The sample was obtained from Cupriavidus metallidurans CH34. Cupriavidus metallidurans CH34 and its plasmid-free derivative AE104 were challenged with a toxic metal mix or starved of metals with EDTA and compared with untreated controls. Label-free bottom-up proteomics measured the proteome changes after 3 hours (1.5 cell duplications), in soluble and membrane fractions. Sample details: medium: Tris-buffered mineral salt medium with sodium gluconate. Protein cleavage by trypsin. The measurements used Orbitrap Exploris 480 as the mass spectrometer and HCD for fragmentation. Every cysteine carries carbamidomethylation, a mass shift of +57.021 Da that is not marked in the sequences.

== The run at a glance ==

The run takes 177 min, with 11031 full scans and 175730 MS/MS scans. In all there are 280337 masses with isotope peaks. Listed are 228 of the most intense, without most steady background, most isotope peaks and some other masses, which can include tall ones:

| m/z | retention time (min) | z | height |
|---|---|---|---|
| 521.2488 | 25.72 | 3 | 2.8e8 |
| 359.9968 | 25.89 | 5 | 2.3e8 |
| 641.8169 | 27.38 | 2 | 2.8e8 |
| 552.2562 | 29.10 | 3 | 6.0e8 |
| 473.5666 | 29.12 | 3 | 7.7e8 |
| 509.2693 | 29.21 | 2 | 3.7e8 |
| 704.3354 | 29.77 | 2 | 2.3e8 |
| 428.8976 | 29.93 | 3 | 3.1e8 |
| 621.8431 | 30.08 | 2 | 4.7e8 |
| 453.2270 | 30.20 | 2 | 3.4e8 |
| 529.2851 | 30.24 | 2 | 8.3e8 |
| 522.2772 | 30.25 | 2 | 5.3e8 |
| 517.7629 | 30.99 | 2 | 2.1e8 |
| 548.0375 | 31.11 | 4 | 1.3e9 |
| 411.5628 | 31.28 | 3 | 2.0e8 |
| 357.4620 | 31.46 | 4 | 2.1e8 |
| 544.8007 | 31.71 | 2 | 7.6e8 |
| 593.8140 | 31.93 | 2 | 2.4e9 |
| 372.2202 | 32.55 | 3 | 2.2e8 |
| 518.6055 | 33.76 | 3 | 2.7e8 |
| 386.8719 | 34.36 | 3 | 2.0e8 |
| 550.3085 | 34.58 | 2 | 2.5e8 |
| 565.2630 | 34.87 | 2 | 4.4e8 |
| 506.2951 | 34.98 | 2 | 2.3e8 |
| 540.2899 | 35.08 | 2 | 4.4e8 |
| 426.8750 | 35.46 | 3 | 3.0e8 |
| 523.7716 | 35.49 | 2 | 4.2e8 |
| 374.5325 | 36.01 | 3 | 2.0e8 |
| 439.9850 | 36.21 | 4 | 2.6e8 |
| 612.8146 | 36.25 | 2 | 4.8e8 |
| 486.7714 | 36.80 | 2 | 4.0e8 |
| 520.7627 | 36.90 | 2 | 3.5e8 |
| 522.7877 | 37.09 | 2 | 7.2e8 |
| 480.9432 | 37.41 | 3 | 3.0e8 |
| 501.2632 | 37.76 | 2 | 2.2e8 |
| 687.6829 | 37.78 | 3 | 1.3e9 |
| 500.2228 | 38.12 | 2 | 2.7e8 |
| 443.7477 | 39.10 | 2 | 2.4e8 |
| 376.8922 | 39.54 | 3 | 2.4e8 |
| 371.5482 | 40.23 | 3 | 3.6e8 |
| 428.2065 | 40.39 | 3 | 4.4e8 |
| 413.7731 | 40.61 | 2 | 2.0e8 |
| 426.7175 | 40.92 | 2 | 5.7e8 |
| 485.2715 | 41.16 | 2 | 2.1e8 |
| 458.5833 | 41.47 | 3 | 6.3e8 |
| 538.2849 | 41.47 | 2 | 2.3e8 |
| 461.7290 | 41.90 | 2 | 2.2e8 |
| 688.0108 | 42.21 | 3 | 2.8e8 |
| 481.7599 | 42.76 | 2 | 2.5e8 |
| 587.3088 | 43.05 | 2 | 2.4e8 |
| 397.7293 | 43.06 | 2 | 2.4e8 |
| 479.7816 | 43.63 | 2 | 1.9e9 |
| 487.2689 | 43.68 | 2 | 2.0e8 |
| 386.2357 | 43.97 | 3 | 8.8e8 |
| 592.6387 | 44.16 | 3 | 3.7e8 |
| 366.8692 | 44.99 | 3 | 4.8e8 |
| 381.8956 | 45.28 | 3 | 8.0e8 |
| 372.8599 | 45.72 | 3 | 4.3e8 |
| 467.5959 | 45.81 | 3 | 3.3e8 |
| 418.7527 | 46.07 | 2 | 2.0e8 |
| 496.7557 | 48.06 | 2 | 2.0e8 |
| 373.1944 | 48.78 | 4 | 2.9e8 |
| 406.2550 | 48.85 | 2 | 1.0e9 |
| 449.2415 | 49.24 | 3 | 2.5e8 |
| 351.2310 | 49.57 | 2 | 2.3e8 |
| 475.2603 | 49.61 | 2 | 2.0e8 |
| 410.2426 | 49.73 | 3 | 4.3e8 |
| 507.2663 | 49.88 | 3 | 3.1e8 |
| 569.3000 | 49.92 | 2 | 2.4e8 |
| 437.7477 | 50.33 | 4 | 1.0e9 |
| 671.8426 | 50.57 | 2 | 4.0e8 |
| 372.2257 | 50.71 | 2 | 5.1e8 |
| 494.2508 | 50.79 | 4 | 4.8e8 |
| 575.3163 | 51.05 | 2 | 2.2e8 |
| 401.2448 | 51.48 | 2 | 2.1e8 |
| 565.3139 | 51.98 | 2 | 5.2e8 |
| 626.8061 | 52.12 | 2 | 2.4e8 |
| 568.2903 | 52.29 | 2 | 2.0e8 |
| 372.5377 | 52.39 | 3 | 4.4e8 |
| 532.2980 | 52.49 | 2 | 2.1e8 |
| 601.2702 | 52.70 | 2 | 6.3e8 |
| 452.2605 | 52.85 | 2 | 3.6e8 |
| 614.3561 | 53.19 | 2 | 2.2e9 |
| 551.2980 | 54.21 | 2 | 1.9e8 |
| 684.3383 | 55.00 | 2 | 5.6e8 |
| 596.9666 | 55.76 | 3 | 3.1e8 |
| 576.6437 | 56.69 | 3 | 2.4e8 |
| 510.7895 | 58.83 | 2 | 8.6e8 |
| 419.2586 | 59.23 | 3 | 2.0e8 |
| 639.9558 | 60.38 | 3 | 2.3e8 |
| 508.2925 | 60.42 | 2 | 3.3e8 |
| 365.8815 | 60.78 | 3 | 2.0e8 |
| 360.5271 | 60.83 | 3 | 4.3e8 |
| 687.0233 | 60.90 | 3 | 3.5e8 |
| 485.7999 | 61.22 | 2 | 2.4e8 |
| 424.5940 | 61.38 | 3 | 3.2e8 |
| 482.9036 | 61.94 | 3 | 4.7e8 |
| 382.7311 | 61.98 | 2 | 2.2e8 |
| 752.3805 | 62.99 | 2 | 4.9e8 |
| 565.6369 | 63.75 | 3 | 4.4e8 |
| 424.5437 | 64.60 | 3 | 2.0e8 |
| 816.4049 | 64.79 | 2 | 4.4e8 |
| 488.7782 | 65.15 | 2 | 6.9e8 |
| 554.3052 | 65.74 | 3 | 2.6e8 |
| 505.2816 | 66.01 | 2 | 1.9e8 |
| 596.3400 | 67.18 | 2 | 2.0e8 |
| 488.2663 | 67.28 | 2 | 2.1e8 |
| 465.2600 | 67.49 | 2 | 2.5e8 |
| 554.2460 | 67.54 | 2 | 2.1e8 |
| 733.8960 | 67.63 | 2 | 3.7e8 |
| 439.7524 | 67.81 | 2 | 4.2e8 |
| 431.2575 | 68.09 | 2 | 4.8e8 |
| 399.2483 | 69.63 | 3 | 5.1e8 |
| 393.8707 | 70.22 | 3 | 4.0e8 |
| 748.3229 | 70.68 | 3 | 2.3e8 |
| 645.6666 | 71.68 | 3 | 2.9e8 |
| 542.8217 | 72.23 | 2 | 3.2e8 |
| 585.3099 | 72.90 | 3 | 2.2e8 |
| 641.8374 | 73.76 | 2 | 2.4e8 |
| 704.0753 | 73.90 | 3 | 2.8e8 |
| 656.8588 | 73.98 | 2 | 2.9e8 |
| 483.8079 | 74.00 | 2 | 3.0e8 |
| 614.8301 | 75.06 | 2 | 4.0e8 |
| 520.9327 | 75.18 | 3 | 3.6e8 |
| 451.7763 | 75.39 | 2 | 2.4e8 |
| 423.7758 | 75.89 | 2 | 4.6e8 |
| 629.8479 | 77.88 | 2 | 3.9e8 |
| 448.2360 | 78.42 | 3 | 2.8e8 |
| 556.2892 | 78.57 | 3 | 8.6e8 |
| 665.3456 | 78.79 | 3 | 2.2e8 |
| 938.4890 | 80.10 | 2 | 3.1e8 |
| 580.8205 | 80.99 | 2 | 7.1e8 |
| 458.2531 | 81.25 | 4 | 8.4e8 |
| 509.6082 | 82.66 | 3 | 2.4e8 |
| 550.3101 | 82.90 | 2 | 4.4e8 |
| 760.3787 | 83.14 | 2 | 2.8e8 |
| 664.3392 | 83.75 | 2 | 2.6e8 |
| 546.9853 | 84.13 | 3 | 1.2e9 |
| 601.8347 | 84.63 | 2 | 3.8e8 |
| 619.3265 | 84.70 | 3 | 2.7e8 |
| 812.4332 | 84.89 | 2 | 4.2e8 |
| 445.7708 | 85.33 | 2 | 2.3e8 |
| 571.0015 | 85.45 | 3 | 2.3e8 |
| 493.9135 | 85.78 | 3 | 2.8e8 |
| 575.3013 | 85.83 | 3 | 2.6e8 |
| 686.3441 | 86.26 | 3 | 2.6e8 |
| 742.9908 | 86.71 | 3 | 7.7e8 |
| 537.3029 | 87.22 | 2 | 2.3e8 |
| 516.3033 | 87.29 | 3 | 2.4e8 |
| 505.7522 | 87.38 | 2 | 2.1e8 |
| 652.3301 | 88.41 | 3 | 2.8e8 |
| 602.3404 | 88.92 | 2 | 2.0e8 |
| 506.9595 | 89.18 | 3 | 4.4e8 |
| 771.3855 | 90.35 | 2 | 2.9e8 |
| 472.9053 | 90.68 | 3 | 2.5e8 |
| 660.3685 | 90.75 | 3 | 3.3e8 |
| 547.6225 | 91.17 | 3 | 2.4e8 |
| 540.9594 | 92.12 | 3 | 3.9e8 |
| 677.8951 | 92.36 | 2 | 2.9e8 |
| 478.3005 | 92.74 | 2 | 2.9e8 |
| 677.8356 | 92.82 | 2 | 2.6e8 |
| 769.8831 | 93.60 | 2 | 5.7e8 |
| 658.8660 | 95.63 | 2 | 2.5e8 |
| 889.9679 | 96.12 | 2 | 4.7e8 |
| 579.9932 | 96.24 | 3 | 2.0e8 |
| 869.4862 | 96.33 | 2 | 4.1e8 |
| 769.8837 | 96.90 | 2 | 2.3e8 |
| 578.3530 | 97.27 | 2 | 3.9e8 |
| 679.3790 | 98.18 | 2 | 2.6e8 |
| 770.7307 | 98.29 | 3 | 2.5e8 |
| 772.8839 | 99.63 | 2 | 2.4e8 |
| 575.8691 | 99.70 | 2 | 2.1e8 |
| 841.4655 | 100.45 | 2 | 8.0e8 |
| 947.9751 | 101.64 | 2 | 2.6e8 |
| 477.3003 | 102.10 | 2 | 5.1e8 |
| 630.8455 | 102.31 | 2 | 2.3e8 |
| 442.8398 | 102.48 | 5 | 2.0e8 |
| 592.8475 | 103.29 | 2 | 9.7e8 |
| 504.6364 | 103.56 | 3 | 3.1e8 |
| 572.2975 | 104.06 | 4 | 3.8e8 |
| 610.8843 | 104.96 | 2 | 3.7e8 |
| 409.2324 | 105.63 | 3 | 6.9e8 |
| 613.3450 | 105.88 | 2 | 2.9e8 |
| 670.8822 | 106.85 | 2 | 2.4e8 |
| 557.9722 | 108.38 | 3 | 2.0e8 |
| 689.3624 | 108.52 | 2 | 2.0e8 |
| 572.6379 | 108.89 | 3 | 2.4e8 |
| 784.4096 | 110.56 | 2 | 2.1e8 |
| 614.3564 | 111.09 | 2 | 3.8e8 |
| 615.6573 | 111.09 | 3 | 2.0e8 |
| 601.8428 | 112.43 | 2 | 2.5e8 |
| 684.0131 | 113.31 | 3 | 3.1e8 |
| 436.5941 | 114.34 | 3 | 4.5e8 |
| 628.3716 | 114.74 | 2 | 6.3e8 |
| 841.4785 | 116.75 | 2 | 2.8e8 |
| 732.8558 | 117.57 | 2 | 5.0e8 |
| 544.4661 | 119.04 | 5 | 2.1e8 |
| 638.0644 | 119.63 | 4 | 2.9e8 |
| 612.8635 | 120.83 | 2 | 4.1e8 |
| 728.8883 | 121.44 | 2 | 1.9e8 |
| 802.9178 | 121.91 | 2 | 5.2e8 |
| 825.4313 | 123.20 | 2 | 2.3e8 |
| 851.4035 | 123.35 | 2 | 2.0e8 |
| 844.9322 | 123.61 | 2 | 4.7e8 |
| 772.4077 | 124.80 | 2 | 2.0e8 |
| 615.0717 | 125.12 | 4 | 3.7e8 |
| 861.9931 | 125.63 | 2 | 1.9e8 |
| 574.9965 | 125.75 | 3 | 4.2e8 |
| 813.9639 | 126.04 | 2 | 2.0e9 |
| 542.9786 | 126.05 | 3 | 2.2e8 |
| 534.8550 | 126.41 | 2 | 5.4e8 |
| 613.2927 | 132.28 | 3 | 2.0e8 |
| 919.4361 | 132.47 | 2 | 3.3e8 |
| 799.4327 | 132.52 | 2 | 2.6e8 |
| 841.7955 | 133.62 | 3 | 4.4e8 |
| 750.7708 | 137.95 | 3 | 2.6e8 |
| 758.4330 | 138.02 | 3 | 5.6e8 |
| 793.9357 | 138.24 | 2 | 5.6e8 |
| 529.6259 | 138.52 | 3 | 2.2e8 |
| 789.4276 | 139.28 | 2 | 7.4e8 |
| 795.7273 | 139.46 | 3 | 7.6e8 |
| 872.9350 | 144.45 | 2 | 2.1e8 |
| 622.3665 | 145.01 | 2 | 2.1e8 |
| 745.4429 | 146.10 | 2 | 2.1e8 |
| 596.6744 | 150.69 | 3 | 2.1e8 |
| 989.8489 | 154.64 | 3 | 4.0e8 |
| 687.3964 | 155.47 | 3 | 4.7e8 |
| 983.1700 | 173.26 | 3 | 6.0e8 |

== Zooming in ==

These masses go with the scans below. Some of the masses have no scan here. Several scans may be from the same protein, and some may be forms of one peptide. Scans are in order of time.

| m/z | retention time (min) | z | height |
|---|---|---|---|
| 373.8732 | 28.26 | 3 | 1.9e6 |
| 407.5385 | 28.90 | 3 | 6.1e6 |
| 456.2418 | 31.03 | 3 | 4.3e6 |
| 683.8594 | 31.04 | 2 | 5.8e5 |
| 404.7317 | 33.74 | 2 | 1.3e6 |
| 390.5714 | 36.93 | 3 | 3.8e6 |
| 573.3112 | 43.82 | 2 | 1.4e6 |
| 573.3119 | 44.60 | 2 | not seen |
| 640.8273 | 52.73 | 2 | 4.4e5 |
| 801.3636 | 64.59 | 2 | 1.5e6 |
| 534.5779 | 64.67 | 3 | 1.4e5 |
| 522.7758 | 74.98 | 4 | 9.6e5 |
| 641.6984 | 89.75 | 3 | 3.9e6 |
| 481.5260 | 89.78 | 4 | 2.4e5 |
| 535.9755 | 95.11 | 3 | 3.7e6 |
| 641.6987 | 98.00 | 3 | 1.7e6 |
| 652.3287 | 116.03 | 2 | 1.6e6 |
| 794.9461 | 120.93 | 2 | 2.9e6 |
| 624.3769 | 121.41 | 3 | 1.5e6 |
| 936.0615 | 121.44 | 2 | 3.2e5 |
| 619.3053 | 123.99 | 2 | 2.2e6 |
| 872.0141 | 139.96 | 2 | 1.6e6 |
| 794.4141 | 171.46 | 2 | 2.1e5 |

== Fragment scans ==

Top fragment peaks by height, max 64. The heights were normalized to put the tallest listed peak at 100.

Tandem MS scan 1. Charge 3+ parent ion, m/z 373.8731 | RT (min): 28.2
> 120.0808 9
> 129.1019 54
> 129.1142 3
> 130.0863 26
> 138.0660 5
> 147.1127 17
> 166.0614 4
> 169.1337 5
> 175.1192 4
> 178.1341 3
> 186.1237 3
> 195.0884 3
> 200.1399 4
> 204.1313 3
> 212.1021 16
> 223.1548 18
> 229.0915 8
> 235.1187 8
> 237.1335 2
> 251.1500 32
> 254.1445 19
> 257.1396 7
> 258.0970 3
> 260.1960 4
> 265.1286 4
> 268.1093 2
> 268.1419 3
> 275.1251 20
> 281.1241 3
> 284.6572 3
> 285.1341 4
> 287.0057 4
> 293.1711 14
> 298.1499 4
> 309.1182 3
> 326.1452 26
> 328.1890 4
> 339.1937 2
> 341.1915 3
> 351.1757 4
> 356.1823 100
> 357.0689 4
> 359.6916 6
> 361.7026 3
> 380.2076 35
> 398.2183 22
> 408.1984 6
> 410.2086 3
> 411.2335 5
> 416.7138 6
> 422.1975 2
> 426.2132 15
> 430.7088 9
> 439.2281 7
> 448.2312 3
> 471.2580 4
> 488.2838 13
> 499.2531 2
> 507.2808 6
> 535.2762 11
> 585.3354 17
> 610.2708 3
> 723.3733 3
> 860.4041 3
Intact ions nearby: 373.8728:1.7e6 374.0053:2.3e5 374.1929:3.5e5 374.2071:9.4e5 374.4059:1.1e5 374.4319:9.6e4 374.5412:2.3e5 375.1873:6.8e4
Peak annotations: 120.0808 immonium F, 129.1019 y1-18, 130.0863 y1-17, 147.1127 y1, 223.1548 a2, 251.1500 b2, 260.1960 y2, 268.1419 b4^2+, 284.6572 y5-17^2+, 293.1711 y5^2+, 326.1452 int(PNN), 328.1890 y8^3+, 361.7026 y6^2+, 380.2076 b3-18, 398.2183 b3, 422.1975 b7-17^2+, 430.7088 b7^2+, 439.2281 int(PNNL), 471.2580 y4-17, 488.2838 y4, 507.2808 a4, 535.2762 b4, 585.3354 y5
Proposed sequence: HLFHPNNLK, probability 0.99
Source protein: DUF1254 domain-containing protein (Rmet_5000, Q1LDB4)

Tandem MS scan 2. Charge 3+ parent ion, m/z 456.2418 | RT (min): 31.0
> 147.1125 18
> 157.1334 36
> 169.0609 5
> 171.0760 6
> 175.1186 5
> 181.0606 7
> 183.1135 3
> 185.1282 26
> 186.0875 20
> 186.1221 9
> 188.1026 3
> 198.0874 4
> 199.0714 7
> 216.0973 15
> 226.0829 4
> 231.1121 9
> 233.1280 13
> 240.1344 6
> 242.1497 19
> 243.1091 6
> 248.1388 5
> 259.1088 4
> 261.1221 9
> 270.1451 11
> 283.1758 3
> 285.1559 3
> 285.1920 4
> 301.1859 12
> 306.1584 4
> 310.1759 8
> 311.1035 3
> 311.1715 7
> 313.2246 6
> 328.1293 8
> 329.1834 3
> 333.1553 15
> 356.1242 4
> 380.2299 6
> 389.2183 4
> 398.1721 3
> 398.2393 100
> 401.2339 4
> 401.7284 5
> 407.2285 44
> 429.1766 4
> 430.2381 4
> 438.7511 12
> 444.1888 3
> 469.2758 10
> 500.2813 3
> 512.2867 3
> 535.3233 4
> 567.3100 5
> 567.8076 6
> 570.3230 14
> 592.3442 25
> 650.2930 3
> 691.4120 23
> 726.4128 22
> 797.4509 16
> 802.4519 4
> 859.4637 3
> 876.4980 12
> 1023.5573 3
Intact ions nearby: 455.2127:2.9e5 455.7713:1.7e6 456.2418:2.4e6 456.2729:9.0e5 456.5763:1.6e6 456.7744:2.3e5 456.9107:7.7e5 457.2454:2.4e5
Peak annotations: 147.1125 y1, 188.1026 a2, 198.0874 b2-18, 199.0714 b2-17, 216.0973 b2, 283.1758 int(GKP), 285.1559 int(GQV), 285.1920 int(VGK), 310.1759 y2, 333.1553 int(QFG), 389.2183 y3-18, 401.7284 y7-17^2+, 407.2285 y3, 430.2381 y8-17^2+, 438.7511 y8^2+, 512.2867 y9^2+, 535.3233 y4, 592.3442 y5, 691.4120 y6, 802.4519 y7-17, 859.4637 y8-17, 876.4980 y8, 1023.5573 y9
Proposed sequence: TNQFGQVGKPYK, probability 0.99
Source protein: DUF1254 domain-containing protein (Rmet_5000, Q1LDB4)

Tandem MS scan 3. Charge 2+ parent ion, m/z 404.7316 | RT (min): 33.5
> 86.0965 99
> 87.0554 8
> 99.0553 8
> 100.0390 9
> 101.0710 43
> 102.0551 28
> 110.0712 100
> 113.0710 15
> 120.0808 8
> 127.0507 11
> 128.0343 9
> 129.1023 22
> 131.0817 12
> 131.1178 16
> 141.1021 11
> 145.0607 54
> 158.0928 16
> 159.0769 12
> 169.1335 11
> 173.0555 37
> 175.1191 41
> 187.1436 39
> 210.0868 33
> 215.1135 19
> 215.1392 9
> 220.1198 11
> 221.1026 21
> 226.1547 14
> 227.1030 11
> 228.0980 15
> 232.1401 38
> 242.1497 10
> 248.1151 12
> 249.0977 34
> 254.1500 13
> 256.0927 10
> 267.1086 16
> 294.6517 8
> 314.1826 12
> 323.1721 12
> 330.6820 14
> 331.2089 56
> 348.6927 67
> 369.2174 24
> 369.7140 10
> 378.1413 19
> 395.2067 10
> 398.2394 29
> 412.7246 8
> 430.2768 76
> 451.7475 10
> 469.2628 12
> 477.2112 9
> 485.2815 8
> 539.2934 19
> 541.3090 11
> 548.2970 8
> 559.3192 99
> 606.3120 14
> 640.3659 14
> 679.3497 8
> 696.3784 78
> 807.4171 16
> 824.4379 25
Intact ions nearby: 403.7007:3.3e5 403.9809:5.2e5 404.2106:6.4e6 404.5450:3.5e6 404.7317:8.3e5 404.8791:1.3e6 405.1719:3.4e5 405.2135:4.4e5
Peak annotations: 86.0965 immonium L/I, 102.0551 immonium E, 129.1023 y1-18, 141.1021 a2, 226.1547 y2-18, 369.2174 y7^2+, 398.2394 y4, 640.3659 y6
Proposed sequence: APEIPGPK, probability 0.60
Source protein: DUF1254 domain-containing protein (Rmet_5000, Q1LDB4), if the peptide is right

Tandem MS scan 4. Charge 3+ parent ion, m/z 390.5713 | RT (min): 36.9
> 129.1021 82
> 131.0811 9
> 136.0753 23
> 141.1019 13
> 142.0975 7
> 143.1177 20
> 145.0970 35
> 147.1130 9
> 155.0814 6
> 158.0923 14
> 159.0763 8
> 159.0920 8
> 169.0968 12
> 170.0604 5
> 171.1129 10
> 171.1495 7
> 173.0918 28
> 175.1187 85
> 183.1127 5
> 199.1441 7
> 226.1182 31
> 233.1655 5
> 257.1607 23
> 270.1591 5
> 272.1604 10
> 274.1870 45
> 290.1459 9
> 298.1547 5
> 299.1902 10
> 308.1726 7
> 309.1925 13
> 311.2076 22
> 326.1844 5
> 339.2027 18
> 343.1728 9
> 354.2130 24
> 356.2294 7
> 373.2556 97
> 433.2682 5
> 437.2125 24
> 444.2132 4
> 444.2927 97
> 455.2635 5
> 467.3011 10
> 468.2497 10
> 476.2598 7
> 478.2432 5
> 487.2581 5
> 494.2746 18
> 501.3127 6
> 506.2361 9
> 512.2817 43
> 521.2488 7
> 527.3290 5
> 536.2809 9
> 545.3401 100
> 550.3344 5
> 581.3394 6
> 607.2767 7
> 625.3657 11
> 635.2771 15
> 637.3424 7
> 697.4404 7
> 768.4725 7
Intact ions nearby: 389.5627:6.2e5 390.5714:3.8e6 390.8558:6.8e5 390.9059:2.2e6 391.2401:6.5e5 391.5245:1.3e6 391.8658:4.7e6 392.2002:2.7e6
Peak annotations: 131.0811 a2, 141.1019 int(PA-28), 143.1177 int(GI-28), 145.0970 int(TA-28), 155.0814 int(TA-18), 158.0923 y1-17, 159.0763 b2, 169.0968 int(PA), 171.1129 int(GI), 171.1495 int(VV-28), 173.0918 int(TA), 175.1187 y1, 199.1441 int(VV), 226.1182 int(PAG), 257.1607 y2-17, 272.1604 int(GIT), 274.1870 y2, 339.2027 int(PAGI), 354.2130 int(KPAG), 356.2294 y3-17, 373.2556 y3, 433.2682 y9-18^2+, 444.2927 y4, 455.2635 b5, 494.2746 b6-18, 512.2817 b6, 527.3290 y5-18, 545.3401 y5, 625.3657 b7, 697.4404 y7-18, 768.4725 y8-18
Proposed sequence: GTKPAGITAVVR, probability 0.99
Source protein: DUF1254 domain-containing protein (Rmet_5000, Q1LDB4)
Looks chimeric with: GREYEVFDR, 3+, precursor 390.86. Ions: 290.1459 y2, 343.1728 b3, 437.2125 y3, 506.2361 b4, 536.2809 y4, 635.2771 b5

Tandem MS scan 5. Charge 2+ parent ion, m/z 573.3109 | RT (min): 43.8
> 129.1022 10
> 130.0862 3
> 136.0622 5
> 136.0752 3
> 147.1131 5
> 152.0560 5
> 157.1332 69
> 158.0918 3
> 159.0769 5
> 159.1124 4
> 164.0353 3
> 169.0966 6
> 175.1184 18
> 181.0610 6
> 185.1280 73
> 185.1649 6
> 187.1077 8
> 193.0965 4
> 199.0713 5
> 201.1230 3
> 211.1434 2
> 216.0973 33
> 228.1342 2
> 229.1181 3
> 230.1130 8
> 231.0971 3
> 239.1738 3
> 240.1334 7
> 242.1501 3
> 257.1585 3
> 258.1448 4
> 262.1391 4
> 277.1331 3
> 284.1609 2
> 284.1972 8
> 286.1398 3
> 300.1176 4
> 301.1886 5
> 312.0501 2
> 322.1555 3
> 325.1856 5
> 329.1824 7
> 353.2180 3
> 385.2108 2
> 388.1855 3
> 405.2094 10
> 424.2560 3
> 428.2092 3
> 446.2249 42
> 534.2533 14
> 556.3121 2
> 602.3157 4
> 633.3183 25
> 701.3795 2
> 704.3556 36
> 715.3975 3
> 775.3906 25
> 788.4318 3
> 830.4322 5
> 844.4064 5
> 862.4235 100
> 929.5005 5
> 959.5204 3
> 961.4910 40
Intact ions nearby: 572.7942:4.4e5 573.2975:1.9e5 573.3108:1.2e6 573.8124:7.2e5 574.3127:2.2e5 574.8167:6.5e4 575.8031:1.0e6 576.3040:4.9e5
Peak annotations: 157.1332 a2, 158.0918 y1-17, 159.0769 int(SA), 159.1124 int(VS-28), 169.0966 int(VS-18), 175.1184 y1, 185.1280 b2, 187.1077 int(VS), 201.1230 int(VE-28), 229.1181 int(VE), 230.1130 int(SAA), 231.0971 int(ET), 240.1334 int(VSA-18), 242.1501 int(AAV), 258.1448 int(VSA), 284.1972 b3, 329.1824 int(VSAA), 353.2180 b4-18, 388.1855 y3-17, 405.2094 y3, 424.2560 b5-18, 534.2533 y4, 633.3183 y5, 704.3556 y6, 775.3906 y7, 844.4064 y8-18, 862.4235 y8, 961.4910 y9
Proposed sequence: ALVSAAVETER, probability 0.99
Source protein: DUF1254 domain-containing protein (Rmet_5000, Q1LDB4)

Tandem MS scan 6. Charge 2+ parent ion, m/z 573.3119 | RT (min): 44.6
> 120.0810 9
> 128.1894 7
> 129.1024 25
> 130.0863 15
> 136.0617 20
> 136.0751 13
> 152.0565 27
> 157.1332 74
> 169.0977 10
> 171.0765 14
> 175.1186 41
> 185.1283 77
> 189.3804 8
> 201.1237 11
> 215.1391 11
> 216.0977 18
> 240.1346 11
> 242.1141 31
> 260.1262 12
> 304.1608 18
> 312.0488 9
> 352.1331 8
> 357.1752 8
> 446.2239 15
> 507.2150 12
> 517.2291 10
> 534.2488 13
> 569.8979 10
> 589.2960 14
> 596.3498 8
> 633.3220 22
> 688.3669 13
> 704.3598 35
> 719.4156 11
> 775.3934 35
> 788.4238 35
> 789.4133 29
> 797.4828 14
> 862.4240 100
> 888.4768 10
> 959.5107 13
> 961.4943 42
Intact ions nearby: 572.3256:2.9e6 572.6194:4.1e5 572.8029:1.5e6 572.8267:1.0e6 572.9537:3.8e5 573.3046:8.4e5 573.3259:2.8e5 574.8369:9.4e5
The same precursor as scan 5. The peaks in common include that scan's b2, y1, y4, y5, y6, y7, y8 and y9.
Peak annotations: 157.1332 a2, 175.1186 y1, 185.1283 b2, 304.1608 y2, 517.2291 y4-17, 534.2488 y4, 633.3220 y5, 704.3598 y6, 775.3934 y7, 862.4240 y8, 961.4943 y9
Proposed sequence: ALVSAAVETER, probability 0.99
Source protein: DUF1254 domain-containing protein (Rmet_5000, Q1LDB4)

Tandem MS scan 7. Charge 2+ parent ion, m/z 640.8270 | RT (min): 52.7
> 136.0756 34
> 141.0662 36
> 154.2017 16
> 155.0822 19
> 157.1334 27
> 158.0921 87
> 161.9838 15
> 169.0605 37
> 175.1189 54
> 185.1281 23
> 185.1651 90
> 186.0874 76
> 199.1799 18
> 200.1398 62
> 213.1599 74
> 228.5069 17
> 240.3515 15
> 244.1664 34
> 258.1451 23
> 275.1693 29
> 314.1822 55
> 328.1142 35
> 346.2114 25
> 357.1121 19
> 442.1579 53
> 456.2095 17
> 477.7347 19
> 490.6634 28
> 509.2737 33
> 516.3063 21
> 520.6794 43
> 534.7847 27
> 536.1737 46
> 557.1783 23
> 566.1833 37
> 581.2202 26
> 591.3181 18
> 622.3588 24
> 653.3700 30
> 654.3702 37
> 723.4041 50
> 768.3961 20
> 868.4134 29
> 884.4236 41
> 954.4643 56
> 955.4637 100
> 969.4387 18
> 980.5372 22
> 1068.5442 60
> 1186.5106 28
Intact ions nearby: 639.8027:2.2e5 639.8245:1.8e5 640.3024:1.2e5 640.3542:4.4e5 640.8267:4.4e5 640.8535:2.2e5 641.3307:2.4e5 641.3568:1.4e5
Peak annotations: 136.0756 immonium Y, 158.0921 a2, 169.0605 b2-17, 186.0874 b2, 200.1398 y2-18, 258.1451 y3-17, 275.1693 y3, 346.2114 y4, 509.2737 y5, 622.3588 y6, 723.4041 y7, 980.5372 y10
Proposed sequence: NADGSLTLYAGAK, probability 0.99
Source protein: DUF1254 domain-containing protein (Rmet_5000, Q1LDB4)

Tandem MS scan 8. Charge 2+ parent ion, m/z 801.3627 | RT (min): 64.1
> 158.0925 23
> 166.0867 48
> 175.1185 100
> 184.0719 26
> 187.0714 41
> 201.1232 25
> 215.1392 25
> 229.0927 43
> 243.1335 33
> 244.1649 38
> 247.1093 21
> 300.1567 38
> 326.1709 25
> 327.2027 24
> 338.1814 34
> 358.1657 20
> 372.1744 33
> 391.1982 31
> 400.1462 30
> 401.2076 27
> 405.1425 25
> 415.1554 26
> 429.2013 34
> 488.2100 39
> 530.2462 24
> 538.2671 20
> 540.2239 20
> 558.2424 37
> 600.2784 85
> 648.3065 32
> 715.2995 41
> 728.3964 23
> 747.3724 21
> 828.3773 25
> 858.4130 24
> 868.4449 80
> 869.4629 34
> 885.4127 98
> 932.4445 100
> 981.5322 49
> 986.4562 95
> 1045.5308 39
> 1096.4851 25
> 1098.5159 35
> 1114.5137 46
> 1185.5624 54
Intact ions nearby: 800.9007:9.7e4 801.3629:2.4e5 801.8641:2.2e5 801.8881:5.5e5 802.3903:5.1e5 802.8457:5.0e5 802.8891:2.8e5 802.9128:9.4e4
Peak annotations: 158.0925 y1-17, 175.1185 y1, 400.1462 b4-17, 488.2100 b5, 600.2784 y4, 715.2995 y5, 828.3773 y6, 885.4127 y7, 986.4562 y8, 1096.4851 y9-18, 1114.5137 y9, 1185.5624 y10
Proposed sequence: STNNAQTGLDYFDR, probability 0.99
Source protein: DUF1254 domain-containing protein (Rmet_5000, Q1LDB4)
Looks chimeric with: ADLEELGQVEQM[Oxidation]PK, 2+, precursor 801.89. Ions: 187.0714 b2, 244.1649 y2, 300.1567 b3, 391.1982 y3, 558.2424 b5, 747.3724 y6, 932.4445 y8, 1045.5308 y9

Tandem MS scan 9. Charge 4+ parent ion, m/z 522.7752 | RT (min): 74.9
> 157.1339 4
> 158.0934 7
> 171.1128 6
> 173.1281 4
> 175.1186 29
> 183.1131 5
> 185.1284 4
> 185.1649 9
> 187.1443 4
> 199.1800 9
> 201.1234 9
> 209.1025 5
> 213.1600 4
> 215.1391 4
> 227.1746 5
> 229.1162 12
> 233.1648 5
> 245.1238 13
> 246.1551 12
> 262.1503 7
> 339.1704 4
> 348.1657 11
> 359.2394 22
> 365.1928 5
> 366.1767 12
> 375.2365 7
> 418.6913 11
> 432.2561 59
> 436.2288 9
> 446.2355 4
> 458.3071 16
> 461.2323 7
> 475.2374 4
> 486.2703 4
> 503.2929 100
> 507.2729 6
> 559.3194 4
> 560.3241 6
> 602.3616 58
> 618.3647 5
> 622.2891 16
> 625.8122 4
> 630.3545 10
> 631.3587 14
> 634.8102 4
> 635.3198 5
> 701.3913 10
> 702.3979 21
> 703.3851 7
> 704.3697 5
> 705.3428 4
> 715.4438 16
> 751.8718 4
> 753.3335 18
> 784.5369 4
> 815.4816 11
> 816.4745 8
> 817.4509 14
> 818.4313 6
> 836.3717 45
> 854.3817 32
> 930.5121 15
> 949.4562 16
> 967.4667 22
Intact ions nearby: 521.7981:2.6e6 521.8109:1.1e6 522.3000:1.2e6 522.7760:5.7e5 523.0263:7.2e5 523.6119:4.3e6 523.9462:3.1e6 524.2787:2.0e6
Peak annotations: 158.0934 y1-17, 175.1186 y1, 201.1234 a2, 229.1162 b2, 246.1551 y2, 348.1657 b3-18, 359.2394 y3, 366.1767 b3, 458.3071 y4, 625.8122 b13-18^2+, 634.8102 b13^2+
Proposed sequence: EVHPPAGLAMHAGYAQVIAR, probability 0.90
Source protein: DUF1254 domain-containing protein (Rmet_5000, Q1LDB4)
Looks chimeric with: GVAHAADMTLVAGLSR, 3+, precursor 523.61. Ions: 262.1503 y2, 365.1928 b4, 375.2365 y3, 432.2561 y4, 436.2288 b5, 503.2929 y5, 602.3616 y6, 622.2891 b7, 715.4438 y7, 753.3335 b8, 854.3817 b9, 967.4667 b10

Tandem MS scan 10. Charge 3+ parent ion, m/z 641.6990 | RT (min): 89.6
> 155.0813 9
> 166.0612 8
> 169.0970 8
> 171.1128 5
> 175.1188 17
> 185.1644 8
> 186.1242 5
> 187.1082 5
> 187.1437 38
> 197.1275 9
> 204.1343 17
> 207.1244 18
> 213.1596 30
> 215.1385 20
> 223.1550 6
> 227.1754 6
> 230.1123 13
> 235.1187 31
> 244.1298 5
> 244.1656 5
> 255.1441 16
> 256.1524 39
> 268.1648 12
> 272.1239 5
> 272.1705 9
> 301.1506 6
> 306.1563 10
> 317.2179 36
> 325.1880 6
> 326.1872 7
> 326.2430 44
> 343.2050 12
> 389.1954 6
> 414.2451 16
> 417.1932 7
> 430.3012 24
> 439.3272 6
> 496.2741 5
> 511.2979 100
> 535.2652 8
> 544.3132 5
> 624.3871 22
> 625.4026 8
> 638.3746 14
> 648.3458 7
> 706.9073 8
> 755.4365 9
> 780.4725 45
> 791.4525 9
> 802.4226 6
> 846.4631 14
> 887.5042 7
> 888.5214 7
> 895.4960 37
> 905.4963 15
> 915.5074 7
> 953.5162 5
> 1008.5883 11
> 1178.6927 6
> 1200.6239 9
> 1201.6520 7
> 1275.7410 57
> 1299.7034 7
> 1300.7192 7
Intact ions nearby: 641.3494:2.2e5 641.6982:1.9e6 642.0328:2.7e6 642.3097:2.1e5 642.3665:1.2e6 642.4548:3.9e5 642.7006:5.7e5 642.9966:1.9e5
Peak annotations: 155.0813 int(PG), 169.0970 int(AP), 171.1128 int(GL), 175.1188 y1, 185.1644 int(VL-28), 187.1437 a2, 197.1275 b2-18, 207.1244 int(PH-28), 213.1596 int(VL), 215.1385 b2, 227.1754 int(LL), 230.1123 int(TQ), 235.1187 int(PH), 255.1441 y2-17, 256.1524 y5^2+, 268.1648 int(PGL), 272.1239 int(N[Deamidated]GV), 272.1705 y2, 301.1506 int(TQA), 306.1563 int(APH), 325.1880 b3-18, 326.1872 y3-17, 343.2050 y3, 389.1954 int(PHPG), 414.2451 y4, 496.2741 y10-17^2+, 511.2979 y5, 624.3871 y6, 638.3746 y13^2+, 648.3458 b6, 706.9073 b14^2+, 755.4365 b15^2+, 780.4725 y8, 802.4226 b8, 846.4631 y17-17^2+, 887.5042 a9, 895.4960 y9, 905.4963 y18^2+, 915.5074 b9, 1008.5883 y10, 1178.6927 y12, 1200.6239 b12, 1275.7410 y13, 1299.7034 b13
Proposed sequence: ITQAPHPGLLN[Deamidated]GVLPAAPR, probability 0.99
Source protein: DUF1254 domain-containing protein (Rmet_5000, Q1LDB4)

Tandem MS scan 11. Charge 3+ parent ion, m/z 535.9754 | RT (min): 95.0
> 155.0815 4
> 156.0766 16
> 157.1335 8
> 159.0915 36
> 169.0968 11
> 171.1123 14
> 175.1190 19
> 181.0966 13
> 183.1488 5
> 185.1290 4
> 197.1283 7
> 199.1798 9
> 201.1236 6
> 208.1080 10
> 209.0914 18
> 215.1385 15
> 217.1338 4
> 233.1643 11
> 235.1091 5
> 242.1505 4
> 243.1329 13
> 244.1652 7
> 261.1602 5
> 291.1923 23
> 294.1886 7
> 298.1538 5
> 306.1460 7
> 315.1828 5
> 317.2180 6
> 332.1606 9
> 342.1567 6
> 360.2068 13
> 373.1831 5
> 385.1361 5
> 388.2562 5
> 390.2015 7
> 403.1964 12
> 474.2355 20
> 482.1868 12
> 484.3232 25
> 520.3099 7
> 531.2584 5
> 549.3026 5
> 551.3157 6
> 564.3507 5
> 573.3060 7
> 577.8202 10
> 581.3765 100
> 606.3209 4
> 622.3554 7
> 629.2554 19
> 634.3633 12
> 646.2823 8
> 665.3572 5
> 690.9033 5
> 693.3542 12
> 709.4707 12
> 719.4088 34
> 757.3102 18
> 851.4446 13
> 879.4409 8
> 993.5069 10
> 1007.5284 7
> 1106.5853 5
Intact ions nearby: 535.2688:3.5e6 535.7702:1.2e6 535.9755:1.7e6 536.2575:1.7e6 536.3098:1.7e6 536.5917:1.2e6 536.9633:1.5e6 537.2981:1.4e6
Peak annotations: 159.0915 immonium W, 175.1190 y1, 197.1283 int(PV), 208.1080 b2-18, 209.0914 b2-17, 291.1923 y5^2+, 315.1828 int(WK), 484.3232 y4, 520.3099 y9^2+, 549.3026 b5-18, 564.3507 y5-17, 577.8202 y10^2+, 581.3765 y5, 606.3209 b6-18, 634.3633 y11^2+, 690.9033 y12^2+, 693.3542 b7-18, 709.4707 y6, 879.4409 b8-18, 1007.5284 b9-18
Proposed sequence: QPILDGSWKPPVIR, probability 0.99
Source protein: DUF1254 domain-containing protein (Rmet_5000, Q1LDB4)

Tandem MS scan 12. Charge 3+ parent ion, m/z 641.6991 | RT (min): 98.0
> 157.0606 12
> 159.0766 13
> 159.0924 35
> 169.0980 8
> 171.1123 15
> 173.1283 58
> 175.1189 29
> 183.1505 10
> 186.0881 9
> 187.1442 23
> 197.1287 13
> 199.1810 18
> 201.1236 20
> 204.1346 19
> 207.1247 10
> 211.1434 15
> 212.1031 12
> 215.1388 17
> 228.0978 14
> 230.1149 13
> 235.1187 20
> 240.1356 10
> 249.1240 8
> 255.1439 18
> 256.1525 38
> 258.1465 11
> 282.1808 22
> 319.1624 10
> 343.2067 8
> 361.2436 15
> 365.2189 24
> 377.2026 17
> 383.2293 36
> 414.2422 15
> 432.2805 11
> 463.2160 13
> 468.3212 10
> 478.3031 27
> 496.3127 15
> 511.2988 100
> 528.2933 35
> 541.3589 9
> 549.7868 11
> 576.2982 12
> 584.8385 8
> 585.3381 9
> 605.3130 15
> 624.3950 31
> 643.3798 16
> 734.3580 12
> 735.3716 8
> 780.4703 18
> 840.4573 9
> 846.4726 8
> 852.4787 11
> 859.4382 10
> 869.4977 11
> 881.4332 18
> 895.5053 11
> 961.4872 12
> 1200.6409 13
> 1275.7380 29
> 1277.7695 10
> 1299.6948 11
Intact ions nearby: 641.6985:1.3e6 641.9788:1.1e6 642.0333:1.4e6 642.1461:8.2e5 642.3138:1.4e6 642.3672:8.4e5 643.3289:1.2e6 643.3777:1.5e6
The same precursor as scan 10, but 8 min later. Shared peaks include that scan's y1, y3, y5, y5^2+, y6, y8, y9 and y13.
Peak annotations: 175.1189 y1, 187.1442 a2, 197.1287 b2-18, 215.1388 b2, 240.1356 int(PAA), 255.1439 y2-17, 256.1525 y5^2+, 282.1808 int(LPA), 343.2067 y3, 414.2422 b4, 511.2988 y5, 624.3950 y6, 780.4703 y8, 846.4726 y17-17^2+, 895.5053 y9, 1200.6409 b12, 1275.7380 y13, 1299.6948 b13
Proposed sequence: ITQAPHPGLLN[Deamidated]GVLPAAPR, probability 0.98
Source protein: DUF1254 domain-containing protein (Rmet_5000, Q1LDB4)

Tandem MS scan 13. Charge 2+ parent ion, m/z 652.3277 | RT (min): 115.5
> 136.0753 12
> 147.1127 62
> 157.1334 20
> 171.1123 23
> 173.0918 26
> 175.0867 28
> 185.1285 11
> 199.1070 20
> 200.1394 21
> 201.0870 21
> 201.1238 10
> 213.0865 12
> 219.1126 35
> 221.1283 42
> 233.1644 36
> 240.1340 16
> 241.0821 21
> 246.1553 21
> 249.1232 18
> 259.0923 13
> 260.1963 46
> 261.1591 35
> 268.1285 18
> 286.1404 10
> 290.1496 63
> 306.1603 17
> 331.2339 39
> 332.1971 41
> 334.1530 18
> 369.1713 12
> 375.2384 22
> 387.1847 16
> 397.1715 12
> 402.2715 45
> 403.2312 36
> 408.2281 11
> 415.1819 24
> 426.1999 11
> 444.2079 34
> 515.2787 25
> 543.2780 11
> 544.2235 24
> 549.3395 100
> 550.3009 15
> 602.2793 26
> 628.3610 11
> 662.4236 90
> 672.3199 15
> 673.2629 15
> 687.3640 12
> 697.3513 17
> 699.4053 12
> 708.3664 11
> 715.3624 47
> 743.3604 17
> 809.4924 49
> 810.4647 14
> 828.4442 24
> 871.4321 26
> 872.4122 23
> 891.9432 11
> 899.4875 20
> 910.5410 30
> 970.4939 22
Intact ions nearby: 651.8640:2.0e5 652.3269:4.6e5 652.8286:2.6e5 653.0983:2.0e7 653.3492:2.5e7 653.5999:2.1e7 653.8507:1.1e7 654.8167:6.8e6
Peak annotations: 136.0753 immonium Y, 246.1553 y2, 306.1603 a2, 334.1530 b2, 708.3664 y6, 871.4321 y7, 970.4939 y8
Proposed sequence: FWVYALYDAR, probability 0.55
Source protein: DUF1254 domain-containing protein (Rmet_5000, Q1LDB4), if the peptide is right
Looks chimeric with: AEKDASLIAKPTSEEETFLFAAIK, 4+, precursor 653.10. Ions: 147.1127 y1, 201.0870 b2, 260.1963 y2, 331.2339 y3, 402.2715 y4, 444.2079 b4, 549.3395 y5, 602.2793 b6, 662.4236 y6, 715.3624 b7, 809.4924 y7, 828.4442 b8, 910.5410 y8

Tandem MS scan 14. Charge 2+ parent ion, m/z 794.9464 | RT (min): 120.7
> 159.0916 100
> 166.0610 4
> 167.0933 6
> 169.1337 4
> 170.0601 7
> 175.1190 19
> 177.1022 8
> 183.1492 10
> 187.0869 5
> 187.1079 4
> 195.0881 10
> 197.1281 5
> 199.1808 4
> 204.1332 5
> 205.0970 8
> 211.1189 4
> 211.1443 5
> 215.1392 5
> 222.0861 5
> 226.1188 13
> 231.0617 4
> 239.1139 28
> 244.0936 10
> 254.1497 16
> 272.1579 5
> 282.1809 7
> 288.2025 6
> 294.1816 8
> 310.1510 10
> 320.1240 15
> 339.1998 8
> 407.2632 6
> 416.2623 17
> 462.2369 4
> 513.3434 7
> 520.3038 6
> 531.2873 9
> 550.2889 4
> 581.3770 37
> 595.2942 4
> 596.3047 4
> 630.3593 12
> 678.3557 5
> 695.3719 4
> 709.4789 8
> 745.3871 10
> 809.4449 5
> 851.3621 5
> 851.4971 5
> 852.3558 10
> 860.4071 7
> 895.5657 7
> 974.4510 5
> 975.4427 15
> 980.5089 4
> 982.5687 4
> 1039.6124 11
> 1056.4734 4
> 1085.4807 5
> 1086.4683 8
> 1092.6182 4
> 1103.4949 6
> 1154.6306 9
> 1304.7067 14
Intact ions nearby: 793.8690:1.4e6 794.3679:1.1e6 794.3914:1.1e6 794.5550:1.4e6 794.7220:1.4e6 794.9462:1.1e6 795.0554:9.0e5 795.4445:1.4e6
Compared with scan 11, the neutral mass is about 17.03 Da lighter. The peaks in common include that scan's y1, y5, y6 and y9^2+.
Peak annotations: 159.0916 immonium W, 175.1190 y1, 288.2025 y2, 294.1816 a3, 407.2632 int(PPVI), 520.3038 y9^2+, 550.2889 b5, 581.3770 y5, 709.4789 y6, 895.5657 y7, 982.5687 y8, 1039.6124 y9, 1154.6306 y10
Proposed sequence: [Gln->pyro-Glu]-QPILDGSWKPPVIR, probability 0.99
Source protein: DUF1254 domain-containing protein (Rmet_5000, Q1LDB4)

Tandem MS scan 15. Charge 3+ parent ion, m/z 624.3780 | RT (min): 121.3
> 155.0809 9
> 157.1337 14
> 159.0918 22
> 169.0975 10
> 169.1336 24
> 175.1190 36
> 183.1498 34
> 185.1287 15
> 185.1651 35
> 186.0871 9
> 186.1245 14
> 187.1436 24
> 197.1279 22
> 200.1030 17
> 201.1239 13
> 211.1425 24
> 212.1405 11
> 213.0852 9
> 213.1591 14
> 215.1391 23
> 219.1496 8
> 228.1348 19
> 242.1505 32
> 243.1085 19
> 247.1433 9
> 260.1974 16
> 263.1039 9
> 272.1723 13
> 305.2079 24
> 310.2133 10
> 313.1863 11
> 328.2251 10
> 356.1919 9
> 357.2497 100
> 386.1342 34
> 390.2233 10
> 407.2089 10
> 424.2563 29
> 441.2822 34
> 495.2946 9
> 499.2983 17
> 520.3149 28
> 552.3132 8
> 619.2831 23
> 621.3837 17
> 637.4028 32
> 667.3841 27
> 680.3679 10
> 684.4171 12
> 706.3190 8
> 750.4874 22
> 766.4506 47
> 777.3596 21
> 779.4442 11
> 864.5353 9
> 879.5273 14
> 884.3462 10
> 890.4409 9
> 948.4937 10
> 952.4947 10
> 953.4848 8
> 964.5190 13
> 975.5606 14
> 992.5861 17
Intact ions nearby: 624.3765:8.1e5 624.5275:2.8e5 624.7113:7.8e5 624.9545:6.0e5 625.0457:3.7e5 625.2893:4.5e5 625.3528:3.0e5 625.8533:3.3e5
Peak annotations: 212.1405 b4-18^2+, 260.1974 y2, 310.2133 int(PVL), 313.1863 int(AIQ), 356.1919 int(LNQ), 357.2497 y3, 424.2563 b4-17, 441.2822 b4, 520.3149 y4, 552.3132 int(PVLNQ), 637.4028 b6, 667.3841 y5, 750.4874 b7, 766.4506 y6, 864.5353 b8, 879.5273 y7, 975.5606 b9-17, 992.5861 b9
Proposed sequence: KAIQPVLNQIVFYPLK, probability 0.99
Source protein: DUF1254 domain-containing protein (Rmet_5000, Q1LDB4)

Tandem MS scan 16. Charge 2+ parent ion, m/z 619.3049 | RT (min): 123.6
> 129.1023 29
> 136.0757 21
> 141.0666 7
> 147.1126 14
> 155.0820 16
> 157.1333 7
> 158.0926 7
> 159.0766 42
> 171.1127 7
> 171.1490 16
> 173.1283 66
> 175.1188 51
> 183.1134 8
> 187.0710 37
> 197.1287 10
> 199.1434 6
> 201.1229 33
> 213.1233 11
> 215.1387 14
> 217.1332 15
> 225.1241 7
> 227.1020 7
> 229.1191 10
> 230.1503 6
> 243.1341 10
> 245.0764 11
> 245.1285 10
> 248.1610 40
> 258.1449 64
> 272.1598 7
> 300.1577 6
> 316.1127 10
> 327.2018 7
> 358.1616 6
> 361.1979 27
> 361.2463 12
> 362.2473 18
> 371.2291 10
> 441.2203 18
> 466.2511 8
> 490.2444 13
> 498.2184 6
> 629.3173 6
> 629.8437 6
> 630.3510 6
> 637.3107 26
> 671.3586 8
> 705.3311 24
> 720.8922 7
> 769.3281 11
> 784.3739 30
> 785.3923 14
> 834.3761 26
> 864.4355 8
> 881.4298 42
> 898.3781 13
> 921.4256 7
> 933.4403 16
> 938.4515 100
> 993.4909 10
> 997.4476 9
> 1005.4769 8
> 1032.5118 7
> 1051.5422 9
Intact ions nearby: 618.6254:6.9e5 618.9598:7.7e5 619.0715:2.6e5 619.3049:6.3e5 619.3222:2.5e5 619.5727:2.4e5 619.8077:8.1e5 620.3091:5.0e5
Peak annotations: 158.0926 y1-17, 159.0766 a2, 175.1188 y1, 187.0710 b2, 272.1598 a3, 300.1577 b3, 361.1979 y2, 441.2203 y6^2+, 490.2444 y3, 637.3107 y4, 784.3739 y5, 881.4298 y6, 921.4256 y7-17, 938.4515 y7, 1051.5422 y8
Proposed sequence: DAIGPFFEWR, probability 0.99
Source protein: DUF1254 domain-containing protein (Rmet_5000, Q1LDB4)

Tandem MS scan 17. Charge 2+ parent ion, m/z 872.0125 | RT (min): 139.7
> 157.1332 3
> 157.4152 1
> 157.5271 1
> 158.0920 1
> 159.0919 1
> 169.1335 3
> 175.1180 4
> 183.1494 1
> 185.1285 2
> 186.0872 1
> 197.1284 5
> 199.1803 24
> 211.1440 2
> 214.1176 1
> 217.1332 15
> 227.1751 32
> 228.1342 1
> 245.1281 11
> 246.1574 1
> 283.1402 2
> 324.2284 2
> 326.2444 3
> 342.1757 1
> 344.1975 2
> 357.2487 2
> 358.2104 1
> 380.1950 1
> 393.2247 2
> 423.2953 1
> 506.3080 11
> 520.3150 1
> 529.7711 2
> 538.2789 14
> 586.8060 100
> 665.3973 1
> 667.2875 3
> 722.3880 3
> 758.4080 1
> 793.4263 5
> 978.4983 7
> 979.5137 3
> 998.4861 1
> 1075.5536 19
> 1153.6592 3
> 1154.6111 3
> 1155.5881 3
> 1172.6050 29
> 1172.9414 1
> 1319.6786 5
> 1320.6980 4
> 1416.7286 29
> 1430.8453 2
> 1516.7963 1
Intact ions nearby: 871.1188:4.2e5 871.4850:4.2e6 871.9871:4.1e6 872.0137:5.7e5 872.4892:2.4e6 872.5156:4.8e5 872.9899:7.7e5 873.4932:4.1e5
Peak annotations: 157.1332 a2, 185.1285 b2, 357.2487 y3, 520.3150 y4, 1430.8453 y12
Proposed sequence: AIQPVLNQIVFYPLK, probability 0.90
Source protein: DUF1254 domain-containing protein (Rmet_5000, Q1LDB4)
Looks chimeric with: LIVPFPPGQATDIFAR, 2+, precursor 871.49. Ions: 175.1180 y1, 227.1751 b2, 246.1574 y2, 326.2444 b3, 393.2247 y3, 423.2953 b4, 506.3080 y4, 722.3880 y6, 978.4983 y9, 1075.5536 y10, 1172.6050 y11, 1319.6786 y12, 1416.7286 y13

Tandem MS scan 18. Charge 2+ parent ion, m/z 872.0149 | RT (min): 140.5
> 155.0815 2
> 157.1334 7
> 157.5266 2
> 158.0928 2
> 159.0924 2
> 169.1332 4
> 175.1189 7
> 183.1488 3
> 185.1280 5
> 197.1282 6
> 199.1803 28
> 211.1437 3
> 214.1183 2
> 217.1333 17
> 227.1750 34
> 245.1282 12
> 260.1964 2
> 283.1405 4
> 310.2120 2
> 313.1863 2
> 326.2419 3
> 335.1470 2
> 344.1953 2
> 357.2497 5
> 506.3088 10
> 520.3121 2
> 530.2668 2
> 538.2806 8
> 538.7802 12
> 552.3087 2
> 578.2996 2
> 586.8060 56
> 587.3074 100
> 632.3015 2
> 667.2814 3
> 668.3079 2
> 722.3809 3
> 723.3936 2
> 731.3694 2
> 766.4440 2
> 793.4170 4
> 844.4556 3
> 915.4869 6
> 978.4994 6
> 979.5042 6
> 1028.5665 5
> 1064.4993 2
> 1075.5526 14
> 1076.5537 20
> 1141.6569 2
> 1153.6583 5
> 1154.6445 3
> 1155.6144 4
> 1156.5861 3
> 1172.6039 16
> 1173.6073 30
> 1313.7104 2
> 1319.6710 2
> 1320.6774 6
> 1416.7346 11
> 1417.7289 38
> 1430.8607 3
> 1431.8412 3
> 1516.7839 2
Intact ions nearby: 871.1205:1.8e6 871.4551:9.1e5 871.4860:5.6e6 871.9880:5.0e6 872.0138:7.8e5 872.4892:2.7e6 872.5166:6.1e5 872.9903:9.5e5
The same precursor as scan 17. Shared peaks include that scan's b2, y3 and y4.
Peak annotations: 157.1334 a2, 185.1280 b2, 260.1964 y2, 313.1863 b3, 357.2497 y3, 520.3121 y4, 766.4440 y6
Proposed sequence: AIQPVLNQIVFYPLK, probability 0.90
Source protein: DUF1254 domain-containing protein (Rmet_5000, Q1LDB4)
Looks chimeric with: LIVPFPPGQATDIFAR, 2+, precursor 871.49. Ions: 175.1189 y1, 227.1750 b2, 326.2419 b3, 506.3088 y4, 722.3809 y6, 793.4170 y7, 978.4994 y9, 1075.5526 y10, 1172.6039 y11, 1319.6710 y12

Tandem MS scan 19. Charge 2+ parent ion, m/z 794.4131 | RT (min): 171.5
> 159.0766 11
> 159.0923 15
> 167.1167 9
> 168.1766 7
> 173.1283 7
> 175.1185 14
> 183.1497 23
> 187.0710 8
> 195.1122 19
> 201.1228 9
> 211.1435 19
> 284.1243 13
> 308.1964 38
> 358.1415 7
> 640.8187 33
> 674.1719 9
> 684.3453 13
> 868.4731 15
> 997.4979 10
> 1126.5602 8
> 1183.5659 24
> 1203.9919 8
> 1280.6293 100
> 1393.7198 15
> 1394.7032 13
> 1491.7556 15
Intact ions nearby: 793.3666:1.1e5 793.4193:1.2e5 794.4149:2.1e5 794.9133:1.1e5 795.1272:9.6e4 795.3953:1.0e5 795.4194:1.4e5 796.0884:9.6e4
Peak annotations: 159.0766 int(GE-28), 167.1167 a2, 175.1185 y1, 183.1497 int(PL-28), 187.0710 int(GE), 195.1122 b2, 211.1435 int(PL), 284.1243 int(PGE), 308.1964 b3, 640.8187 y11^2+, 684.3453 y5, 868.4731 y7, 997.4979 y8, 1126.5602 y9, 1183.5659 y10, 1280.6293 y11, 1393.7198 y12
Proposed sequence: PPLPGEEALYAQFR, probability 0.99
Source protein: DUF1254 domain-containing protein (Rmet_5000, Q1LDB4)

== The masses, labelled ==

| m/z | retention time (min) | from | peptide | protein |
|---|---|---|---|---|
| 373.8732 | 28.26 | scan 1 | HLFHPNNLK | DUF1254 domain-containing protein (Q1LDB4) |
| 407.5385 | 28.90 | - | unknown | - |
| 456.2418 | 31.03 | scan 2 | TNQFGQVGKPYK | DUF1254 domain-containing protein (Q1LDB4) |
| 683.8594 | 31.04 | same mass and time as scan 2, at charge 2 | TNQFGQVGKPYK | DUF1254 domain-containing protein (Q1LDB4) |
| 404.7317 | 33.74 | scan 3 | APEIPGPK (uncertain) | DUF1254 domain-containing protein (Q1LDB4), if the peptide is right |
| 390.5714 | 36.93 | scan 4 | GTKPAGITAVVR | DUF1254 domain-containing protein (Q1LDB4) |
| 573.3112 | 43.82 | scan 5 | ALVSAAVETER | DUF1254 domain-containing protein (Q1LDB4) |
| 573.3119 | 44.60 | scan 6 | ALVSAAVETER | DUF1254 domain-containing protein (Q1LDB4) |
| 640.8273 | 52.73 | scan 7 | NADGSLTLYAGAK | DUF1254 domain-containing protein (Q1LDB4) |
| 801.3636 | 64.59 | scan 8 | STNNAQTGLDYFDR | DUF1254 domain-containing protein (Q1LDB4) |
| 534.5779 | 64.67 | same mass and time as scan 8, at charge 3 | STNNAQTGLDYFDR | DUF1254 domain-containing protein (Q1LDB4) |
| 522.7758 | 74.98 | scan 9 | EVHPPAGLAMHAGYAQVIAR | DUF1254 domain-containing protein (Q1LDB4) |
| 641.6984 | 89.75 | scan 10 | ITQAPHPGLLN[Deamidated]GVLPAAPR | DUF1254 domain-containing protein (Q1LDB4) |
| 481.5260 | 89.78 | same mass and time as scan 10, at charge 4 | ITQAPHPGLLN[Deamidated]GVLPAAPR | DUF1254 domain-containing protein (Q1LDB4) |
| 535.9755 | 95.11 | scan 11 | QPILDGSWKPPVIR | DUF1254 domain-containing protein (Q1LDB4) |
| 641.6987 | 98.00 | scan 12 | ITQAPHPGLLN[Deamidated]GVLPAAPR | DUF1254 domain-containing protein (Q1LDB4) |
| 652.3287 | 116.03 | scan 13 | FWVYALYDAR (uncertain) | DUF1254 domain-containing protein (Q1LDB4), if the peptide is right |
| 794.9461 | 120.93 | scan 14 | [Gln->pyro-Glu]-QPILDGSWKPPVIR | DUF1254 domain-containing protein (Q1LDB4) |
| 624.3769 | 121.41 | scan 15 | KAIQPVLNQIVFYPLK | DUF1254 domain-containing protein (Q1LDB4) |
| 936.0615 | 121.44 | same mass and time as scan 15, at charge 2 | KAIQPVLNQIVFYPLK | DUF1254 domain-containing protein (Q1LDB4) |
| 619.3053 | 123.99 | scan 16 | DAIGPFFEWR | DUF1254 domain-containing protein (Q1LDB4) |
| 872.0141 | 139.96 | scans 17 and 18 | AIQPVLNQIVFYPLK | DUF1254 domain-containing protein (Q1LDB4) |
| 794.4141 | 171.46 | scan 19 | PPLPGEEALYAQFR | DUF1254 domain-containing protein (Q1LDB4) |

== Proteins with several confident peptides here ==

- Scans 1, 2, 4, 5, 6, 7, 8, 9, 10, 11, 12, 14, 15, 16, 17, 18 and 19: 13 peptides of DUF1254 domain-containing protein (Rmet_5000, Q1LDB4). These scans cover residues 58-77, 96-114, 173-184, 199-210, 232-247, 298-311, 326-346, 359-372, 433-441, 455-467 and 496-509 of its 512 residues. Scans 3 and 13 may belong here too.